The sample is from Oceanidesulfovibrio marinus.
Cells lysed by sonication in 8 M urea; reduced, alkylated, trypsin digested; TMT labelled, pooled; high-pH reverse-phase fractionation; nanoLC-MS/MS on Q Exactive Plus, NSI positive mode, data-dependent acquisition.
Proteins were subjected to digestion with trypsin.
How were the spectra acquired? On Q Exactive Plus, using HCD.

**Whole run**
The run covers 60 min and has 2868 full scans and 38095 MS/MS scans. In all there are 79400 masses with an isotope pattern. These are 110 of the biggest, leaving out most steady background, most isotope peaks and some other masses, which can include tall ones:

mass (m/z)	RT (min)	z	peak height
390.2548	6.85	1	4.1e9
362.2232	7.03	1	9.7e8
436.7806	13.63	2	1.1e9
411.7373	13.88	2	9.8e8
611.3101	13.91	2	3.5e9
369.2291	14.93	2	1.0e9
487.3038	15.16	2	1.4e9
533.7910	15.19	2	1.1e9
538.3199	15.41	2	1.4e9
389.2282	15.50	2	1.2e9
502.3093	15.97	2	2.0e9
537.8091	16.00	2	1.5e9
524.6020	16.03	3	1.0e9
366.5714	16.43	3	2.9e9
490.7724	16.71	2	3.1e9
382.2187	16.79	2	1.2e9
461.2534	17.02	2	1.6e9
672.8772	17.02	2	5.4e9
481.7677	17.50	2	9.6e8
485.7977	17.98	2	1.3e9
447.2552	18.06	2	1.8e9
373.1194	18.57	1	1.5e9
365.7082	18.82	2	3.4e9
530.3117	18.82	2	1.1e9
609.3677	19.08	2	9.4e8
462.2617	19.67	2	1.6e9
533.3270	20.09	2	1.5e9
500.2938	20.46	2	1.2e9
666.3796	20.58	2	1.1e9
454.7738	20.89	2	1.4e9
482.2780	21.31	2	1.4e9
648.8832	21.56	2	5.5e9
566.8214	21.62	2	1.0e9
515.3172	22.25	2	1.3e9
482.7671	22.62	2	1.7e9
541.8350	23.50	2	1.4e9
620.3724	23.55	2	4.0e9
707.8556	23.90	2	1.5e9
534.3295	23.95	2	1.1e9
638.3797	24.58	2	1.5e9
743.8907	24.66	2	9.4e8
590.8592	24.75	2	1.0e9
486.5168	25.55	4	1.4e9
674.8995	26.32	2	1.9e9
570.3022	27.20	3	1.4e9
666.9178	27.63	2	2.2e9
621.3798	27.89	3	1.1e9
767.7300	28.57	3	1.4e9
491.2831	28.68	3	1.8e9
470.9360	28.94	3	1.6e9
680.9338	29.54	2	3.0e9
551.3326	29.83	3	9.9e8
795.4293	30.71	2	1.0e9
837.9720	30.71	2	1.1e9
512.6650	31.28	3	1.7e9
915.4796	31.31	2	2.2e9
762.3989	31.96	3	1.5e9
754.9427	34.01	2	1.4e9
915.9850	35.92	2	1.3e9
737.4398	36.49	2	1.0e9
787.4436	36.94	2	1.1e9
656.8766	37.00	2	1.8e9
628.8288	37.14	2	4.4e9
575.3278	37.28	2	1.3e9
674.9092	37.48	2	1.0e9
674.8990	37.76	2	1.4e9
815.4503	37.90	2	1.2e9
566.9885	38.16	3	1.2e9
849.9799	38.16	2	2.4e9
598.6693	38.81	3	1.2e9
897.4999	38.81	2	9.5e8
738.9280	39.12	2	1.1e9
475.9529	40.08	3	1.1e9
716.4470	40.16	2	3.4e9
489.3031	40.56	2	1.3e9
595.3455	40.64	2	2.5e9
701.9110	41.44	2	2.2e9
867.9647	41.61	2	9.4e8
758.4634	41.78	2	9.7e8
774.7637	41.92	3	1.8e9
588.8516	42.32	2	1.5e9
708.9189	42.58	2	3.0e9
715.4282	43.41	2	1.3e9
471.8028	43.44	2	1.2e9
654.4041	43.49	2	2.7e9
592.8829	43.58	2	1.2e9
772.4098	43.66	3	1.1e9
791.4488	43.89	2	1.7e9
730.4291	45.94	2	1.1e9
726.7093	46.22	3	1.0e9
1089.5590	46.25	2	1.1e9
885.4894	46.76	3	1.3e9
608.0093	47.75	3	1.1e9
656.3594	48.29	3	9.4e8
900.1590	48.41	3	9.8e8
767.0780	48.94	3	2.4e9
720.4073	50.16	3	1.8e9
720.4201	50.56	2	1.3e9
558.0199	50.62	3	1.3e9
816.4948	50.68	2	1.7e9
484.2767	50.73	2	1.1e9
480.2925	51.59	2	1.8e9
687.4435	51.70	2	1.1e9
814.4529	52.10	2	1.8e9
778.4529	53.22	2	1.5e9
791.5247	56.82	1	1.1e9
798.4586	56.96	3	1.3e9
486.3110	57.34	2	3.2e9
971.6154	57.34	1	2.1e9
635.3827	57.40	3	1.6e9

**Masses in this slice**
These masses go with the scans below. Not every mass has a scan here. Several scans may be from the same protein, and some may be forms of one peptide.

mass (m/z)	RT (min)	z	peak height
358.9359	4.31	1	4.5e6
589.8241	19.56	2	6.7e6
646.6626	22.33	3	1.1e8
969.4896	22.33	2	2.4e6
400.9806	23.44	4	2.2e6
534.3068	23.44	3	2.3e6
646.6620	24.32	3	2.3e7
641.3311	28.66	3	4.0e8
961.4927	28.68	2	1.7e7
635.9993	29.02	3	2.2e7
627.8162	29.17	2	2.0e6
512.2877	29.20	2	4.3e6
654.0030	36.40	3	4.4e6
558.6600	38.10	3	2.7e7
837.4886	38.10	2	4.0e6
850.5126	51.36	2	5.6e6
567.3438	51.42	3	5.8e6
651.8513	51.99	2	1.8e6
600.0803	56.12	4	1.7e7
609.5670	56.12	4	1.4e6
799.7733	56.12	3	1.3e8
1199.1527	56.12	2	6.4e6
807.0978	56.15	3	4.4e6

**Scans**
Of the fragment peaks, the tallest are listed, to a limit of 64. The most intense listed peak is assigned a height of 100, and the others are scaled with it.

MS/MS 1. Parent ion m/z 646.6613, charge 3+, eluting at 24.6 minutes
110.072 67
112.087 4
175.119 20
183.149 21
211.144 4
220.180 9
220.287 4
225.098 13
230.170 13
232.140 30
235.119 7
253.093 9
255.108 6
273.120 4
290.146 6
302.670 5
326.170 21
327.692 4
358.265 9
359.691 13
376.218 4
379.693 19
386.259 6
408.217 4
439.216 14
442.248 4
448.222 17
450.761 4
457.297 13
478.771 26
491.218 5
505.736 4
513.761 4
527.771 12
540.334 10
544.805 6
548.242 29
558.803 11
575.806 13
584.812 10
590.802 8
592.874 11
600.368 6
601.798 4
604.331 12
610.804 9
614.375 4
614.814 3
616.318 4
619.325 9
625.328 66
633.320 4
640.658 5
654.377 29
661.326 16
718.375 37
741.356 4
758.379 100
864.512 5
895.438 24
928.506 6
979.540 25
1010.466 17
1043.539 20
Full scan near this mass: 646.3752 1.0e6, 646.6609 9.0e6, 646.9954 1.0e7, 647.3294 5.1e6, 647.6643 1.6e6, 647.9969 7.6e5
Interpreted peaks: none made
First choice: unassigned

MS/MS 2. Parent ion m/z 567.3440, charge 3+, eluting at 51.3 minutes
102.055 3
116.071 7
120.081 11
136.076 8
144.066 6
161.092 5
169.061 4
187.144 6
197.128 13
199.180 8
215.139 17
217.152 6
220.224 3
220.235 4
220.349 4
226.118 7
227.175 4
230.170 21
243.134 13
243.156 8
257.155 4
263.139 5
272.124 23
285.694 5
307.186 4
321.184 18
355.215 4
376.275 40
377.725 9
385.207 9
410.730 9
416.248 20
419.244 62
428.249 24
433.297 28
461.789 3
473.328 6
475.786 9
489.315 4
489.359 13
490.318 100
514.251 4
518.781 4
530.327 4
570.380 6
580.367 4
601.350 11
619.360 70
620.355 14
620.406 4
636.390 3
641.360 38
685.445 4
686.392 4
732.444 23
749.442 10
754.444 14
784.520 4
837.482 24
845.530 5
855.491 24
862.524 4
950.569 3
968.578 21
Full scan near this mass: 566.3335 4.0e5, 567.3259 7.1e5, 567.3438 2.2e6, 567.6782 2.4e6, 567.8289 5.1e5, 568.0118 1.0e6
Interpreted peaks:
376.275	y1
433.297	y2
217.152	y2²⁺
490.318	y3
619.360	y4
732.444	y5
845.530	y6
416.248	b1
641.360	b3
754.444	b4
855.491	b5
968.578	b6
601.350	y4-H2O
837.482	b5-H2O
950.569	b6-H2O
187.144	IT-CO internal
197.128	IT-H2O internal
199.180	LI-CO internal
215.139	IT internal
226.118	PQ internal
227.175	LI internal
243.134	IE internal
102.055	imm(E)
230.170	intact tag
First choice: (+229.16)-WPQITLIEGGK(+229.16)
Match confidence: secure, 99%
Lower-ranked matches: none
Protein: Glycosyltransferase family 2 protein (DQK91_07770, A0A6P1ZHG8)

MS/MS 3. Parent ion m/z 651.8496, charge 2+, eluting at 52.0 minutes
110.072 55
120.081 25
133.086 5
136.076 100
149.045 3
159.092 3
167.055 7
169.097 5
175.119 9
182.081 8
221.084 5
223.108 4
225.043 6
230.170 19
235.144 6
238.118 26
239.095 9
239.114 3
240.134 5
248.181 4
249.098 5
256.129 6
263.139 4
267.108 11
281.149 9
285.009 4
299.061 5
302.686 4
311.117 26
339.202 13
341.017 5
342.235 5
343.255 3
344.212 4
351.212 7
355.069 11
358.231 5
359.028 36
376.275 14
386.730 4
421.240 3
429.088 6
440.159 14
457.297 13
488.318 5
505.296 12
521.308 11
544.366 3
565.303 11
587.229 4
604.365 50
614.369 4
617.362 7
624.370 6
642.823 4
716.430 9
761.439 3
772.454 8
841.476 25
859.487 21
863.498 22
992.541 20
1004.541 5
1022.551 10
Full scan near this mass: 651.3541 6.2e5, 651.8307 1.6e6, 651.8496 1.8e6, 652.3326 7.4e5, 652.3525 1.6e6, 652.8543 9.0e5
Interpreted peaks:
182.081	y1
281.149	y2
344.212	b1
457.297	b2
604.365	b3
772.454	b5
859.487	b6
1022.551	b7
263.139	y2-H2O
841.476	b6-H2O
1004.541	b7-H2O
238.118	PAS-H2O internal
256.129	PAS internal
120.081	imm(F)
136.076	imm(Y)
230.170	intact tag
First choice: (+229.16)-NLFPASYVY
Match confidence: secure, 99%
Lower-ranked matches: none
Protein: Glycosyltransferase family 2 protein (DQK91_07770, A0A6P1ZHG8)

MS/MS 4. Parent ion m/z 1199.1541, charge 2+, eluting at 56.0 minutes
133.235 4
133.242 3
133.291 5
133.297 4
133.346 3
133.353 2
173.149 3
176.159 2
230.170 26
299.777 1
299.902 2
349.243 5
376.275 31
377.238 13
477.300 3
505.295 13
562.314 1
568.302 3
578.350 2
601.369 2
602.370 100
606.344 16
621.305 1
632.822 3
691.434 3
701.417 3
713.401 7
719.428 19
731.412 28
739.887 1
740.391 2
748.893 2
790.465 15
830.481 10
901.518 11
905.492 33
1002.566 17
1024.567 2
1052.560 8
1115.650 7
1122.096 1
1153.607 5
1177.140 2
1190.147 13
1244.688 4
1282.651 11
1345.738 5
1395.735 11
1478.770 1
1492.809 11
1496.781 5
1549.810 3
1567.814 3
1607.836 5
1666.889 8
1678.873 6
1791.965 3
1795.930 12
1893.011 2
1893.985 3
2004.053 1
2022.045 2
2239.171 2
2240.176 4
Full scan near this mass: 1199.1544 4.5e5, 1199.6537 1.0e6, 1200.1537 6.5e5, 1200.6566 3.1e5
Interpreted peaks:
376.275	y1
602.370	y3
731.412	y4
830.481	y5
901.518	y6
1002.566	y7
1115.650	y8
1244.688	y9
1345.738	y10
1492.809	y11
1607.836	y12
1678.873	y13
1791.965	y14
377.238	b1
505.295	b2
606.344	b3
719.428	b4
790.465	b5
905.492	b6
1052.560	b7
1153.607	b8
1282.651	b9
1395.735	b10
1496.781	b11
1567.814	b12
1666.889	b13
1795.930	b14
713.401	y4-H2O
701.417	b4-H2O
1478.770	b11-H2O
1549.810	b12-H2O
349.243	a1
477.300	a2
578.350	a3
691.434	a4
1024.567	a7
1190.147	parent-H2O²⁺
230.170	intact tag
First choice: (+229.16)-FQTLADFTEITAVEPEK(+229.16)
Match confidence: secure, 99%
Lower-ranked matches: none
Protein: Large ribosomal subunit protein uL2 (rplB, A0A6P1ZCN1)

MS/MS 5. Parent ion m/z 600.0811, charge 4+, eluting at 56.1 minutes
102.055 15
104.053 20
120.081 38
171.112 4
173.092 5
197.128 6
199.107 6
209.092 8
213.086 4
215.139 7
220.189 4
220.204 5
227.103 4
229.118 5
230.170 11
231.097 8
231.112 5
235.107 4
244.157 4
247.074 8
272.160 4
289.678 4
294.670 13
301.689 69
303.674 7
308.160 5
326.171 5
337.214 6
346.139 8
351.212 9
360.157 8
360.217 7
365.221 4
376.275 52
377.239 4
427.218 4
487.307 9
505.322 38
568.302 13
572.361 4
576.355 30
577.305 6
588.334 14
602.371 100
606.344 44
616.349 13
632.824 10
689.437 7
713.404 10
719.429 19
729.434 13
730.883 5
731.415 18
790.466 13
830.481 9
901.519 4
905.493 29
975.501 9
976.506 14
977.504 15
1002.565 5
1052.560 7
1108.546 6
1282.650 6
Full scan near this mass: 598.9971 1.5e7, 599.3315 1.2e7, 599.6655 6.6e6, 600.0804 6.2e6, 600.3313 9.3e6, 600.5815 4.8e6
The same neutral mass as scan 4, at another charge and at about the same time. The peaks in common include scan 4's b7, b9, y1, y3, y4, y5, y6 and y7.
Interpreted peaks:
376.275	y1
505.322	y2
602.371	y3
301.689	y3²⁺
731.415	y4
830.481	y5
901.519	y6
1002.565	y7
377.239	b1
606.344	b3
719.429	b4
790.466	b5
905.493	b6
1052.560	b7
1282.650	b9
487.307	y2-H2O
244.157	y2-H2O²⁺
713.404	y4-H2O
588.334	b3-H2O
171.112	AV internal
173.092	TA internal
197.128	TL-H2O internal
199.107	EP-CO internal
209.092	EP-H2O internal
213.086	TE-H2O internal
215.139	TL internal
227.103	EP internal
229.118	VE internal
231.097	TE internal
272.160	TAV internal
308.160	VEP-H2O internal
326.171	VEP internal
102.055	imm(E)
120.081	imm(F)
230.170	intact tag
First choice: (+229.16)-FQTLADFTEITAVEPEK(+229.16)
Match confidence: secure, 99%
Lower-ranked matches: none
Protein: Large ribosomal subunit protein uL2 (rplB, A0A6P1ZCN1)

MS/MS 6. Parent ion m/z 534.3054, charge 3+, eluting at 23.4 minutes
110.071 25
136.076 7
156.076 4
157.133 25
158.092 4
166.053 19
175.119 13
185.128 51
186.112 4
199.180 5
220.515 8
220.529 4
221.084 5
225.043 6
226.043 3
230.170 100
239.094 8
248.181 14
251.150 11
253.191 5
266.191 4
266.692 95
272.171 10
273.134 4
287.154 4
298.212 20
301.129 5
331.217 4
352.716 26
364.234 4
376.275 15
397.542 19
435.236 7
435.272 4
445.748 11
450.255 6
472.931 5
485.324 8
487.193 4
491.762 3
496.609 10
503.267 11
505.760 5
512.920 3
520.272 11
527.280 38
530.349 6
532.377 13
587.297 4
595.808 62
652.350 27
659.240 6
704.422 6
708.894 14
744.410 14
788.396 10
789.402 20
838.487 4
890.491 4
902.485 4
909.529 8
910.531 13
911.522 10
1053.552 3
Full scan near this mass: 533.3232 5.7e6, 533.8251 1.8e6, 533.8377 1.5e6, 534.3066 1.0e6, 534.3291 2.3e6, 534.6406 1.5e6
Interpreted peaks:
175.119	y1
532.377	y2
266.692	y2²⁺
704.422	y4
352.716	y4²⁺
890.491	y6
445.748	y6²⁺
1053.552	y7
527.280	y7²⁺
595.808	y8²⁺
652.350	y9²⁺
435.236	y9³⁺
708.894	y10²⁺
472.931	y10³⁺
744.410	y11²⁺
496.609	y11³⁺
185.128	b2
298.212	b3
158.092	y1-NH3
587.297	y8-NH3²⁺
530.349	b5-H2O
157.133	a2
251.150	LH internal
273.134	HY-CO internal
301.129	HY internal
364.234	LLH internal
435.272	ALLH internal
487.193	HYAD internal
110.071	imm(H)
136.076	imm(Y)
230.170	intact tag
First choice: IALLHYADGDK(+229.16)R
Match confidence: secure, 99%
Lower-ranked matches: none
Protein: Large ribosomal subunit protein uL2 (rplB, A0A6P1ZCN1)

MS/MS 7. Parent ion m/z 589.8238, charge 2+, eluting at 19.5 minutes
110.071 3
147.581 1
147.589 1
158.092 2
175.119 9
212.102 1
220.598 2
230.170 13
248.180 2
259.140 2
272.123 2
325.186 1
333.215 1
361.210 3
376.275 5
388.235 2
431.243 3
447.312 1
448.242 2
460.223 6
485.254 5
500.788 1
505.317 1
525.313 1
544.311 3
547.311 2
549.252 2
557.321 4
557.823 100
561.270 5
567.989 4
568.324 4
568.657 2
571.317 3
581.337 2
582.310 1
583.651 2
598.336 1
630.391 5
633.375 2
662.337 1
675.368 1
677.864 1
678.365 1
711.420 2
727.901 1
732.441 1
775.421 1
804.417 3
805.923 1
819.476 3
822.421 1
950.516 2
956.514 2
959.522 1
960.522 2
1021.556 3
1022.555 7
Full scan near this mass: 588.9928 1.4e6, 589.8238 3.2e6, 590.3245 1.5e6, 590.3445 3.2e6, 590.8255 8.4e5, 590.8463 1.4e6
Interpreted peaks:
175.119	y1
630.391	y5
549.252	b3
662.337	b4
775.421	b5
158.092	y1-NH3
259.140	y2-NH3
485.254	b3-CH4SO
598.336	b4-CH4SO
711.420	b5-CH4SO
557.823	parent-CH4SO²⁺
230.170	intact tag
First choice: (+229.16)-GM(+15.99)DLIQTR
Match confidence: probable, 90%
Lower-ranked matches: none
Protein: Glycosyltransferase family 2 protein (DQK91_07770, A0A6P1ZHG8)

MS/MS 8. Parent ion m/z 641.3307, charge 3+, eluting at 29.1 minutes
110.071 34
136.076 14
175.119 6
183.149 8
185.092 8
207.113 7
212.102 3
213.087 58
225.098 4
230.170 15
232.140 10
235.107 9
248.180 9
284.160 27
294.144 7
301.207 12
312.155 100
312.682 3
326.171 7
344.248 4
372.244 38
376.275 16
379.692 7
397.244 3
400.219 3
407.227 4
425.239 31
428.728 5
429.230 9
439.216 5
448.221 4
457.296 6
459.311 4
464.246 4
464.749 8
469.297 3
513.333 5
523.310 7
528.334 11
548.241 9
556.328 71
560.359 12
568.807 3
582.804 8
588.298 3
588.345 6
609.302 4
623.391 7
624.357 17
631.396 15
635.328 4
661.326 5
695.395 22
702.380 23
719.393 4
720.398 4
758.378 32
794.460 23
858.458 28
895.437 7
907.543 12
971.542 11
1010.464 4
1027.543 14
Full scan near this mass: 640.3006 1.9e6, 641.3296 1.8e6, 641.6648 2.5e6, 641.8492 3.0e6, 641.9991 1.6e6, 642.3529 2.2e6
Interpreted peaks: none made
First choice: none found

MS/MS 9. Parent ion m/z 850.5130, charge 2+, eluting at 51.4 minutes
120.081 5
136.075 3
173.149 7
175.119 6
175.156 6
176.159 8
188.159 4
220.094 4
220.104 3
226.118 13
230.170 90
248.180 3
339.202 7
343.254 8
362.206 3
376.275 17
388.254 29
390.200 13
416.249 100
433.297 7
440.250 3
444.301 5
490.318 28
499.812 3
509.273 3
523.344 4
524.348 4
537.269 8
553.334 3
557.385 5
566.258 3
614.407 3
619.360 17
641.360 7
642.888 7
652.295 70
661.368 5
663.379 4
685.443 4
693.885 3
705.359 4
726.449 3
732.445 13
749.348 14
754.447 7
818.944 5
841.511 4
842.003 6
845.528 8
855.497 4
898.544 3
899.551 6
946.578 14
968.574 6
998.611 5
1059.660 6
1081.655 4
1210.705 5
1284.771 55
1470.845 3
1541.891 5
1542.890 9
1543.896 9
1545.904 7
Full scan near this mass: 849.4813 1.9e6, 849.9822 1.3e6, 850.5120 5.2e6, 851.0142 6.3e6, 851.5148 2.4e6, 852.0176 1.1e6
The same neutral mass as scan 2, at another charge and at about the same time. The peaks in common include scan 2's b5, b6, y1, y2, y3, y4, y5 and y6.
Interpreted peaks:
376.275	y1
433.297	y2
490.318	y3
619.360	y4
732.445	y5
845.528	y6
946.578	y7
1059.660	y8
1284.771	y10
642.888	y10²⁺
416.249	b1
641.360	b3
754.447	b4
855.497	b5
968.574	b6
1081.655	b7
1210.705	b8
388.254	a1
726.449	a4
841.511	parent-H2O²⁺
842.003	parent-NH3²⁺
226.118	PQ internal
339.202	PQI internal
440.250	PQIT internal
553.334	PQITL internal
230.170	intact tag
First choice: (+229.16)-WPQITLIEGGK(+229.16)
Match confidence: secure, 99%
Lower-ranked matches: none
Protein: Glycosyltransferase family 2 protein (DQK91_07770, A0A6P1ZHG8)

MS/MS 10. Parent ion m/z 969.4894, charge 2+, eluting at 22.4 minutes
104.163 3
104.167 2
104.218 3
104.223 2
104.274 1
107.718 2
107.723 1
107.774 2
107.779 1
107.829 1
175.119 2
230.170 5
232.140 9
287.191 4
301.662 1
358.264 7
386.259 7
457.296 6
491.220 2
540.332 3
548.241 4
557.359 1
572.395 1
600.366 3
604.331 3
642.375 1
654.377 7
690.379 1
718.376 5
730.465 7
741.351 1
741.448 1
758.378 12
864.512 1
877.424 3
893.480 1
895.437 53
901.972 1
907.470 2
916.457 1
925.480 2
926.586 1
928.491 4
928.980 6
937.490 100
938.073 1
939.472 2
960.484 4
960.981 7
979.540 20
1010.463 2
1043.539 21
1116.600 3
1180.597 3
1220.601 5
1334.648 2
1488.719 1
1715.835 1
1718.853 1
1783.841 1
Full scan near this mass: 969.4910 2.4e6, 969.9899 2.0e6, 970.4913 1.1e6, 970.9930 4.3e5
Interpreted peaks: none made
First choice: no peptide assigned

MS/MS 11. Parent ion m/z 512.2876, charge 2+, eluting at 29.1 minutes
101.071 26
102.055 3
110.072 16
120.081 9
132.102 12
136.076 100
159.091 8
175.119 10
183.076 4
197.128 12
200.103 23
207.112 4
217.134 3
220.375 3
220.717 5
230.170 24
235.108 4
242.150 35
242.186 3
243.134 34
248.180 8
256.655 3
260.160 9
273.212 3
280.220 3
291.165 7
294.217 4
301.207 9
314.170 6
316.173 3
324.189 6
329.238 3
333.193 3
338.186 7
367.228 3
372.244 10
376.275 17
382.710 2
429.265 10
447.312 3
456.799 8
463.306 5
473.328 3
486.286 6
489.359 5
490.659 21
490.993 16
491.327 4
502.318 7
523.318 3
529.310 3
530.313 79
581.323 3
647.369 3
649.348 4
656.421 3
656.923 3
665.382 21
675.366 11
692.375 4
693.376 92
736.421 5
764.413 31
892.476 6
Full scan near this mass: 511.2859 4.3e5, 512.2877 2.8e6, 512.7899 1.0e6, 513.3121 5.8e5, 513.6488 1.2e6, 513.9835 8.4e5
Interpreted peaks:
132.102	y1
260.160	y2
301.207	b1
372.244	b2
429.265	b3
530.313	b4
693.376	b5
764.413	b6
892.476	b7
242.150	y2-H2O
243.134	y2-NH3
314.170	y3-NH3
675.366	b5-H2O
273.212	a1
502.318	a4
665.382	a5
736.421	a6
200.103	AQ internal
207.112	YA-CO internal
235.108	YA internal
101.071	imm(Q)
136.076	imm(Y)
230.170	intact tag
First choice: (+229.16)-AAGTYAQL
Match confidence: secure, 99%
Lower-ranked matches: none
Protein: Large ribosomal subunit protein uL2 (rplB, A0A6P1ZCN1)

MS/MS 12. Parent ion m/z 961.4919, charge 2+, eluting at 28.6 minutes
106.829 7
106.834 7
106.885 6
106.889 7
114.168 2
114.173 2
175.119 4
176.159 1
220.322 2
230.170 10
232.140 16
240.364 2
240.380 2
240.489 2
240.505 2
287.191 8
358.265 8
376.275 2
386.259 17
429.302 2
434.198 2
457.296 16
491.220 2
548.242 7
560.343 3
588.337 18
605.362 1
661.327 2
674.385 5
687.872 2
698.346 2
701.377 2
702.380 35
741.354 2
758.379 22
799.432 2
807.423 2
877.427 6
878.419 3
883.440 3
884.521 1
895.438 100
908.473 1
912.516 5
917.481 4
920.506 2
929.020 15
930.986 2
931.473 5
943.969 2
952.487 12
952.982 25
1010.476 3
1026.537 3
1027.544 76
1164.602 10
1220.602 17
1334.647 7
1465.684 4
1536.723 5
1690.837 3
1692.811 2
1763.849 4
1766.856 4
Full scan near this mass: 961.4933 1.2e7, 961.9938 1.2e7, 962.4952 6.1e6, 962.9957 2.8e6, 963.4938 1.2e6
Interpreted peaks: none made
First choice: unknown

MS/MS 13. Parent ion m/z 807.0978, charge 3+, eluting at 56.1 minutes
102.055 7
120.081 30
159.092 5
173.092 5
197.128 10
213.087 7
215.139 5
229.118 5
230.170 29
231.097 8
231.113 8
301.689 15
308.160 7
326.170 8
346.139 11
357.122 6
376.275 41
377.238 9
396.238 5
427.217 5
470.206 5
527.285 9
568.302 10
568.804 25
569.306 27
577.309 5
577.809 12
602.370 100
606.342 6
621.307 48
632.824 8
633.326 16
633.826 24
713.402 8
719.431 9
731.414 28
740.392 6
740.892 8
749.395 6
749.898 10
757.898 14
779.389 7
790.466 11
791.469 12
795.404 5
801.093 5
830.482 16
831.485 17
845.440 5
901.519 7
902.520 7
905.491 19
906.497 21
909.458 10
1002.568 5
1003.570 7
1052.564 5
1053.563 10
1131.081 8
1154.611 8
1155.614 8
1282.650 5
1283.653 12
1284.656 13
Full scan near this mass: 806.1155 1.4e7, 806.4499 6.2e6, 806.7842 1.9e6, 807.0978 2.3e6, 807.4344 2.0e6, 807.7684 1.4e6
Relative to scan 5, this peptide measures about 21.98 Da heavier. Recurring here: scan 5's b7, y1, y3, y3²⁺, y4, y5, y6 and y7.
Interpreted peaks:
376.275	y1
602.370	y3
301.689	y3²⁺
731.414	y4
830.482	y5
901.519	y6
1002.568	y7
757.898	y11²⁺
377.238	b1
606.342	b3
719.431	b4
790.466	b5
905.491	b6
1052.564	b7
713.402	y4-H2O
801.093	parent-H2O³⁺
173.092	TA internal
197.128	TL-H2O internal
215.139	TL internal
229.118	VE internal
308.160	VEP-H2O internal
326.170	VEP internal
102.055	imm(E)
120.081	imm(F)
230.170	intact tag
831.485	y5 isotope
902.520	y6 isotope
906.497	b6 isotope
First choice: (+229.16)-FQTLADFTEITAVEPEK(+229.16), carrying a sodium ion in place of a proton (+21.982 Da) at an undetermined site
Match confidence: probable, 90%
Lower-ranked matches: none
Protein: Large ribosomal subunit protein uL2 (rplB, A0A6P1ZCN1)

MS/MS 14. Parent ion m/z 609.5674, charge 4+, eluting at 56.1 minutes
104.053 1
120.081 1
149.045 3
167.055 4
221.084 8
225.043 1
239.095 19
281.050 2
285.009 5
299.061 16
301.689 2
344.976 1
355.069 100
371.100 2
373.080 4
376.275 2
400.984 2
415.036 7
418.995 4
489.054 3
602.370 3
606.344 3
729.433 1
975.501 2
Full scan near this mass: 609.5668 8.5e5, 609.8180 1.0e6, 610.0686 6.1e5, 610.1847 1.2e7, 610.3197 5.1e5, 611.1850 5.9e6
Interpreted peaks: none made
First choice: unidentified

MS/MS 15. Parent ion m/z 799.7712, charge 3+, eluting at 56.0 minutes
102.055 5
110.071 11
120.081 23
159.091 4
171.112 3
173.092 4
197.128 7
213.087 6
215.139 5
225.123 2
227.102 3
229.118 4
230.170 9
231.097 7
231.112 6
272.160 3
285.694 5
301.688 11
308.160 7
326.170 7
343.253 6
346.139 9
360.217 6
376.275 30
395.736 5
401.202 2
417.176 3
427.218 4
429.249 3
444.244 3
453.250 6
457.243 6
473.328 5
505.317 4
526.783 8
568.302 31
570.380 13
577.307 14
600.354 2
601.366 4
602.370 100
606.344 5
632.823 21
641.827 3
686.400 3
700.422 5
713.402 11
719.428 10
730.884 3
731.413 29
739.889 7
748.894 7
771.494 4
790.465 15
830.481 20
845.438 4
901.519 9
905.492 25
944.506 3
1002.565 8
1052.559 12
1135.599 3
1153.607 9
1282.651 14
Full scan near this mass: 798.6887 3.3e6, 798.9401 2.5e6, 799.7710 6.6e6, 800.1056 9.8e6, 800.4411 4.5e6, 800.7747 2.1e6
The same neutral mass as scan 4, in a different charge state and at about the same time. The peaks in common include that scan's b8, b9, y1, y3, y4, y5, y6 and y7.
Interpreted peaks:
376.275	y1
505.317	y2
602.370	y3
301.688	y3²⁺
731.413	y4
830.481	y5
901.519	y6
1002.565	y7
606.344	b3
719.428	b4
790.465	b5
905.492	b6
1052.559	b7
1153.607	b8
1282.651	b9
713.402	y4-H2O
1135.599	b8-H2O
171.112	AV internal
173.092	TA internal
197.128	TL-H2O internal
213.087	TE-H2O internal
215.139	TL internal
227.102	EP internal
229.118	VE internal
231.097	TE internal
272.160	TAV internal
308.160	VEP-H2O internal
326.170	VEP internal
401.202	TLAD internal
102.055	imm(E)
120.081	imm(F)
230.170	intact tag
First choice: (+229.16)-FQTLADFTEITAVEPEK(+229.16)
Match confidence: secure, 99%
Lower-ranked matches: none
Protein: Large ribosomal subunit protein uL2 (rplB, A0A6P1ZCN1)

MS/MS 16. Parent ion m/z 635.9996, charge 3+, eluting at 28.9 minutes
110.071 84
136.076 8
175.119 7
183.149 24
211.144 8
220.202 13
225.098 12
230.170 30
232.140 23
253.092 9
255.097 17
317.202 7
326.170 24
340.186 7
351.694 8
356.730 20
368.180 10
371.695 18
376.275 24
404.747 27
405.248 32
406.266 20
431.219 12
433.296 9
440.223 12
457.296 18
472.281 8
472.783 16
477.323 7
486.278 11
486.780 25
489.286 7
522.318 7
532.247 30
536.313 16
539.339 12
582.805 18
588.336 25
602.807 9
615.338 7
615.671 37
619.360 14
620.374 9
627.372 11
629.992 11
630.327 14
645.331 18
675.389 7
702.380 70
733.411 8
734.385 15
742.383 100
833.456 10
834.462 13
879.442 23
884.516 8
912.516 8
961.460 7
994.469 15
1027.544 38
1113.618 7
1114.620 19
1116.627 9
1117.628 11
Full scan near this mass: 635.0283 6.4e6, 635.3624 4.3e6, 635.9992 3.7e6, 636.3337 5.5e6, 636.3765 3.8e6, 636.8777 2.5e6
Interpreted peaks:
175.119	y1
232.140	y2
532.247	y6
645.331	y7
742.383	y8
371.695	y8²⁺
879.442	y9
440.223	y9²⁺
994.469	y10
602.807	y12²⁺
457.296	b3
588.336	b4
702.380	b5
912.516	b7
1027.544	b8
582.805	b9²⁺
431.219	y9-H2O²⁺
884.516	a7
629.992	parent-H2O³⁺
630.327	parent-NH3³⁺
183.149	PI-CO internal
211.144	PI internal
225.098	DH-CO internal
253.092	DH internal
326.170	PID internal
110.071	imm(H)
230.170	intact tag
First choice: (+229.16)-GVAMNPIDHPLGGGEGR
Match confidence: secure, 99%
Lower-ranked matches: none
Protein: Large ribosomal subunit protein uL2 (rplB, A0A6P1ZCN1)

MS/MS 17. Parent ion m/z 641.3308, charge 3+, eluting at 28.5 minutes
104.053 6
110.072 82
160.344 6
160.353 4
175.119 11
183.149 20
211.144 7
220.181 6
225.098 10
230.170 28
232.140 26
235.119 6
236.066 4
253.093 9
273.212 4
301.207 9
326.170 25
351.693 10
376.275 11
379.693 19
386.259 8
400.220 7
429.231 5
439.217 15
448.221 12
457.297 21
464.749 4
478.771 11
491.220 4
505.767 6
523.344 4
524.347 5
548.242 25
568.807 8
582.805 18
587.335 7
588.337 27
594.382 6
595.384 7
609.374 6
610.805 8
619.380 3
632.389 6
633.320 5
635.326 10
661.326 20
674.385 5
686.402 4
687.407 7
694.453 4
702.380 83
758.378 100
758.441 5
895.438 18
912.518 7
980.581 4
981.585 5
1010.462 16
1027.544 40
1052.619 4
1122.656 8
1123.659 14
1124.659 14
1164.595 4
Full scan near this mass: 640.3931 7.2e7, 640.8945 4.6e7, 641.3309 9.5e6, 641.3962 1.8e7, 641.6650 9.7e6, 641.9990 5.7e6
Interpreted peaks: none made
First choice: not identified

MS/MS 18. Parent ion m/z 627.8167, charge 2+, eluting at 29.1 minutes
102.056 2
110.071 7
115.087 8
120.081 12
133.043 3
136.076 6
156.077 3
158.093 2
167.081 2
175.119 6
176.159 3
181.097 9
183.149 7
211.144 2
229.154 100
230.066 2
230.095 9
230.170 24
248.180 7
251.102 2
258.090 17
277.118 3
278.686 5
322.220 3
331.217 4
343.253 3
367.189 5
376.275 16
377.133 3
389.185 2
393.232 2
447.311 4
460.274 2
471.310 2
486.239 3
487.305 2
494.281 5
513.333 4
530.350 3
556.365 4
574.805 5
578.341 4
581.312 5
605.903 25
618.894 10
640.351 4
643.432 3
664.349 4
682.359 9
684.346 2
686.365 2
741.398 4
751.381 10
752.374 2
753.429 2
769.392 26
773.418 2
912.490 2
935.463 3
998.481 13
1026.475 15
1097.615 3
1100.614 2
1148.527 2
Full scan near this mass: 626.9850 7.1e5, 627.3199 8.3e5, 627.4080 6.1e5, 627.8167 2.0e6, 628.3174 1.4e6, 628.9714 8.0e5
Interpreted peaks:
229.154	y2
389.185	y3
486.239	y4
331.217	b1
494.281	b2
581.312	b3
682.359	b4
769.392	b5
1026.475	b7
211.144	y2-H2O
664.349	b4-H2O
751.381	b5-H2O
741.398	a5
998.481	a7
230.095	PC(+57.02)-CO internal
251.102	YS internal
258.090	PC(+57.02) internal
133.043	imm(C(cam))
136.076	imm(Y)
230.170	intact tag
First choice: (+229.16)-TYSTSPC(+57.02)PI
Match confidence: secure, 99%
Lower-ranked matches: none
Protein: HAD family phosphatase (DQK91_13320, A0A6P1ZF41)

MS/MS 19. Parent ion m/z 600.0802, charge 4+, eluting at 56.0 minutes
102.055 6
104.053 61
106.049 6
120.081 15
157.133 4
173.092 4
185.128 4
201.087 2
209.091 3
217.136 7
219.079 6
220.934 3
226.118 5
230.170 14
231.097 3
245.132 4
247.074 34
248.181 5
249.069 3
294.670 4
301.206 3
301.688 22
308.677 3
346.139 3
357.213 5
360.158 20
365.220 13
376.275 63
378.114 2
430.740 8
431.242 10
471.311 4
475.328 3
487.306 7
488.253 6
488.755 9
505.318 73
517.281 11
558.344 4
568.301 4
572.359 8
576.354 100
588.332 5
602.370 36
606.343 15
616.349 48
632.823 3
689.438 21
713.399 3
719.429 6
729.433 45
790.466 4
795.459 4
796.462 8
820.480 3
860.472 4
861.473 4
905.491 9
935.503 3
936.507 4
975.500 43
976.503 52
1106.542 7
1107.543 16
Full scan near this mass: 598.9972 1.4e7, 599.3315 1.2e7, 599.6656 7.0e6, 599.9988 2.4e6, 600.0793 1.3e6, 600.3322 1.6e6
Same neutral mass as scan 15, at another charge and at about the same time. The peaks in common include scan 15's b3, b4, b5, b6, y1, y2, y3 and y3²⁺.
Interpreted peaks:
376.275	y1
505.318	y2
602.370	y3
301.688	y3²⁺
606.343	b3
719.429	b4
790.466	b5
905.491	b6
487.306	y2-H2O
713.399	y4-H2O
588.332	b3-H2O
102.055	imm(E)
120.081	imm(F)
230.170	intact tag
First choice: (+229.16)-FQTLADFTEITAVEPEK(+229.16)
Match confidence: probable, 90%
Lower-ranked matches: none
Protein: Large ribosomal subunit protein uL2 (rplB, A0A6P1ZCN1)

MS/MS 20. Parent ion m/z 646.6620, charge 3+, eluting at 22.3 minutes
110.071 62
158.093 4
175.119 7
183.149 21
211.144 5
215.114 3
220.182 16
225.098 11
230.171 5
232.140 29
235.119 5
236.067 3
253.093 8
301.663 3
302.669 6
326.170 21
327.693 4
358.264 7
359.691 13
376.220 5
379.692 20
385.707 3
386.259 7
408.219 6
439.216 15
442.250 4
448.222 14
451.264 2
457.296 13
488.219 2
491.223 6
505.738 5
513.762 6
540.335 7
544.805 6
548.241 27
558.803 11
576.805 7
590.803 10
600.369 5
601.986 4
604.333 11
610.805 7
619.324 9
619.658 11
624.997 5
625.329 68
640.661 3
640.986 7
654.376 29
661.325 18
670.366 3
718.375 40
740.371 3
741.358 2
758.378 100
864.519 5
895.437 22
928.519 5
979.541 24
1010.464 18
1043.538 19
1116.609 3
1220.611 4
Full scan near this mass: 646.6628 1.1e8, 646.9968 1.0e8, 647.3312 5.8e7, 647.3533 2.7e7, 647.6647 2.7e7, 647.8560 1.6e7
Interpreted peaks: none made
First choice: unassigned

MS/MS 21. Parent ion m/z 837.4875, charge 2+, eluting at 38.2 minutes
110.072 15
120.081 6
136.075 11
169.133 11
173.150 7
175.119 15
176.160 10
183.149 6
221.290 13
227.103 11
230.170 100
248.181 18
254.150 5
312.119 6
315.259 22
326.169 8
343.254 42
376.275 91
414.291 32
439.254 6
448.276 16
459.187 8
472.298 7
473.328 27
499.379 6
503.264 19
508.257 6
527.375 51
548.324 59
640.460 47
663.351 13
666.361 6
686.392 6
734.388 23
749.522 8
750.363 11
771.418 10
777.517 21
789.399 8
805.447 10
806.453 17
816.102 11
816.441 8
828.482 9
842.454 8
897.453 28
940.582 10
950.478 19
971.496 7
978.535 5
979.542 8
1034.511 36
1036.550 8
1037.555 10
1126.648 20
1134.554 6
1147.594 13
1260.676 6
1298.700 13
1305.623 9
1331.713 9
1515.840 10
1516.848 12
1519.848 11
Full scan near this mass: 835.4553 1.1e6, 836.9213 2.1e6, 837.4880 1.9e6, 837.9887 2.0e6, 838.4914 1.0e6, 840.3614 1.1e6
Interpreted peaks:
376.275	y1
548.324	y3
663.351	y4
734.388	y5
897.453	y6
1034.511	y7
1147.594	y8
1260.676	y9
1331.713	y10
666.361	y10²⁺
343.254	b1
414.291	b2
527.375	b3
640.460	b4
777.517	b5
940.582	b6
1126.648	b8
1298.700	b10
315.259	a1
499.379	a3
749.522	a5
828.482	parent-H2O²⁺
110.072	imm(H)
136.075	imm(Y)
230.170	intact tag
First choice: (+229.16)-IALLHYADGDK(+229.16)
Match confidence: secure, 99%
Lower-ranked matches: none
Protein: Large ribosomal subunit protein uL2 (rplB, A0A6P1ZCN1)

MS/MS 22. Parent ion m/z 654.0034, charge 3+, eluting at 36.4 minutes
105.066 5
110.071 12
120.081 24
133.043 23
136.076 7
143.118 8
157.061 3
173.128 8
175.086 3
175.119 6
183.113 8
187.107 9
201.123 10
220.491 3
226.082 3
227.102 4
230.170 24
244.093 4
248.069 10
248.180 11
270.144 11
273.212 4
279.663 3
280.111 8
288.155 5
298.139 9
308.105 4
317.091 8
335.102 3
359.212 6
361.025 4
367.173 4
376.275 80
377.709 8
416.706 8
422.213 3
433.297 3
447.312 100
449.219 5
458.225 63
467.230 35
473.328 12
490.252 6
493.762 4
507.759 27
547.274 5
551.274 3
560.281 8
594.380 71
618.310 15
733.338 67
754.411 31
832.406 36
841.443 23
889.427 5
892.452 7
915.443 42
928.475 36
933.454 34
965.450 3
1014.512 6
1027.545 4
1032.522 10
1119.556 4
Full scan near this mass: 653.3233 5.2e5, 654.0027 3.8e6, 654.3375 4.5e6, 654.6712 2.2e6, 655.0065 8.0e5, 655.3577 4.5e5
Interpreted peaks:
376.275	y1
447.312	y2
594.380	y3
754.411	y4
377.709	y4²⁺
841.443	y5
928.475	y6
1027.545	y7
359.212	b1
490.252	b2
547.274	b3
618.310	b4
733.338	b5
832.406	b6
933.454	b7
1032.522	b8
1119.556	b9
915.443	b7-H2O
1014.512	b8-H2O
173.128	VT-CO internal
183.113	VT-H2O internal
187.107	VS internal
201.123	VT internal
244.093	GAD internal
248.069	SC(+57.02) internal
270.144	TVS-H2O internal
280.111	C(+57.02)F-CO internal
288.155	TVS internal
308.105	C(+57.02)F internal
317.091	SSC(+57.02)-H2O internal
335.102	SSC(+57.02) internal
120.081	imm(F)
133.043	imm(C(cam))
230.170	intact tag
First choice: (+229.16)-EMGADVTVSSC(+57.02)FAK(+229.16)
Match confidence: secure, 99%
Lower-ranked matches: none
Protein: Asp/Glu/hydantoin racemase (DQK91_05245, A0A6P1ZKF1)

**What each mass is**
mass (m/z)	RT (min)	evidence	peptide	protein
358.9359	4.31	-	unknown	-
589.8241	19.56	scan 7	(+229.16)-GM(+15.99)DLIQTR	Glycosyltransferase family 2 protein (A0A6P1ZHG8)
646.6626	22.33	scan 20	unknown	-
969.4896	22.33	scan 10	unknown	-
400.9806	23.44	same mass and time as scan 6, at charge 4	IALLHYADGDK(+229.16)R	rplB
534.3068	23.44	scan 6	IALLHYADGDK(+229.16)R	rplB
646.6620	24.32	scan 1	unknown	-
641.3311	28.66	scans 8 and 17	unknown	-
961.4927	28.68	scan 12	unknown	-
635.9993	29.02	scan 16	(+229.16)-GVAMNPIDHPLGGGEGR	rplB
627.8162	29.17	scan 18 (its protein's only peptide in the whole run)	(+229.16)-TYSTSPC(+57.02)PI	HAD family phosphatase (A0A6P1ZF41) (rests on one peptide)
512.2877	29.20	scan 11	(+229.16)-AAGTYAQL	rplB
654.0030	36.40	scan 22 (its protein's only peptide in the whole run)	(+229.16)-EMGADVTVSSC(+57.02)FAK(+229.16)	Asp/Glu/hydantoin racemase (A0A6P1ZKF1) (rests on one peptide)
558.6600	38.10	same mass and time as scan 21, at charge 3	(+229.16)-IALLHYADGDK(+229.16)	rplB
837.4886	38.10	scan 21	(+229.16)-IALLHYADGDK(+229.16)	rplB
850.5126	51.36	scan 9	(+229.16)-WPQITLIEGGK(+229.16)	Glycosyltransferase family 2 protein (A0A6P1ZHG8)
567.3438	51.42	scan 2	(+229.16)-WPQITLIEGGK(+229.16)	Glycosyltransferase family 2 protein (A0A6P1ZHG8)
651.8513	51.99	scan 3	(+229.16)-NLFPASYVY	Glycosyltransferase family 2 protein (A0A6P1ZHG8)
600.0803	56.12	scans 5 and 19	(+229.16)-FQTLADFTEITAVEPEK(+229.16)	rplB
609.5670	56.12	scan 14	unknown	-
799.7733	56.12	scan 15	(+229.16)-FQTLADFTEITAVEPEK(+229.16)	rplB
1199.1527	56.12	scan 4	(+229.16)-FQTLADFTEITAVEPEK(+229.16)	rplB
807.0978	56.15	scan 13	(+229.16)-FQTLADFTEITAVEPEK(+229.16) + a sodium ion in place of a proton (+21.982 Da) (site open)	rplB

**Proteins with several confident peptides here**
- Scans 2, 3, 7 and 9: 3 peptides of Glycosyltransferase family 2 protein (DQK91_07770, A0A6P1ZHG8). These scans cover residues 62-72, 83-90 and 254-262 of its 275 residues.
- Scans 4, 5, 6, 11, 13, 15, 16, 19 and 21: 5 peptides of Large ribosomal subunit protein uL2 (rplB, A0A6P1ZCN1). These scans cover residues 15-31, 91-102, 157-164 and 222-238 of its 276 residues.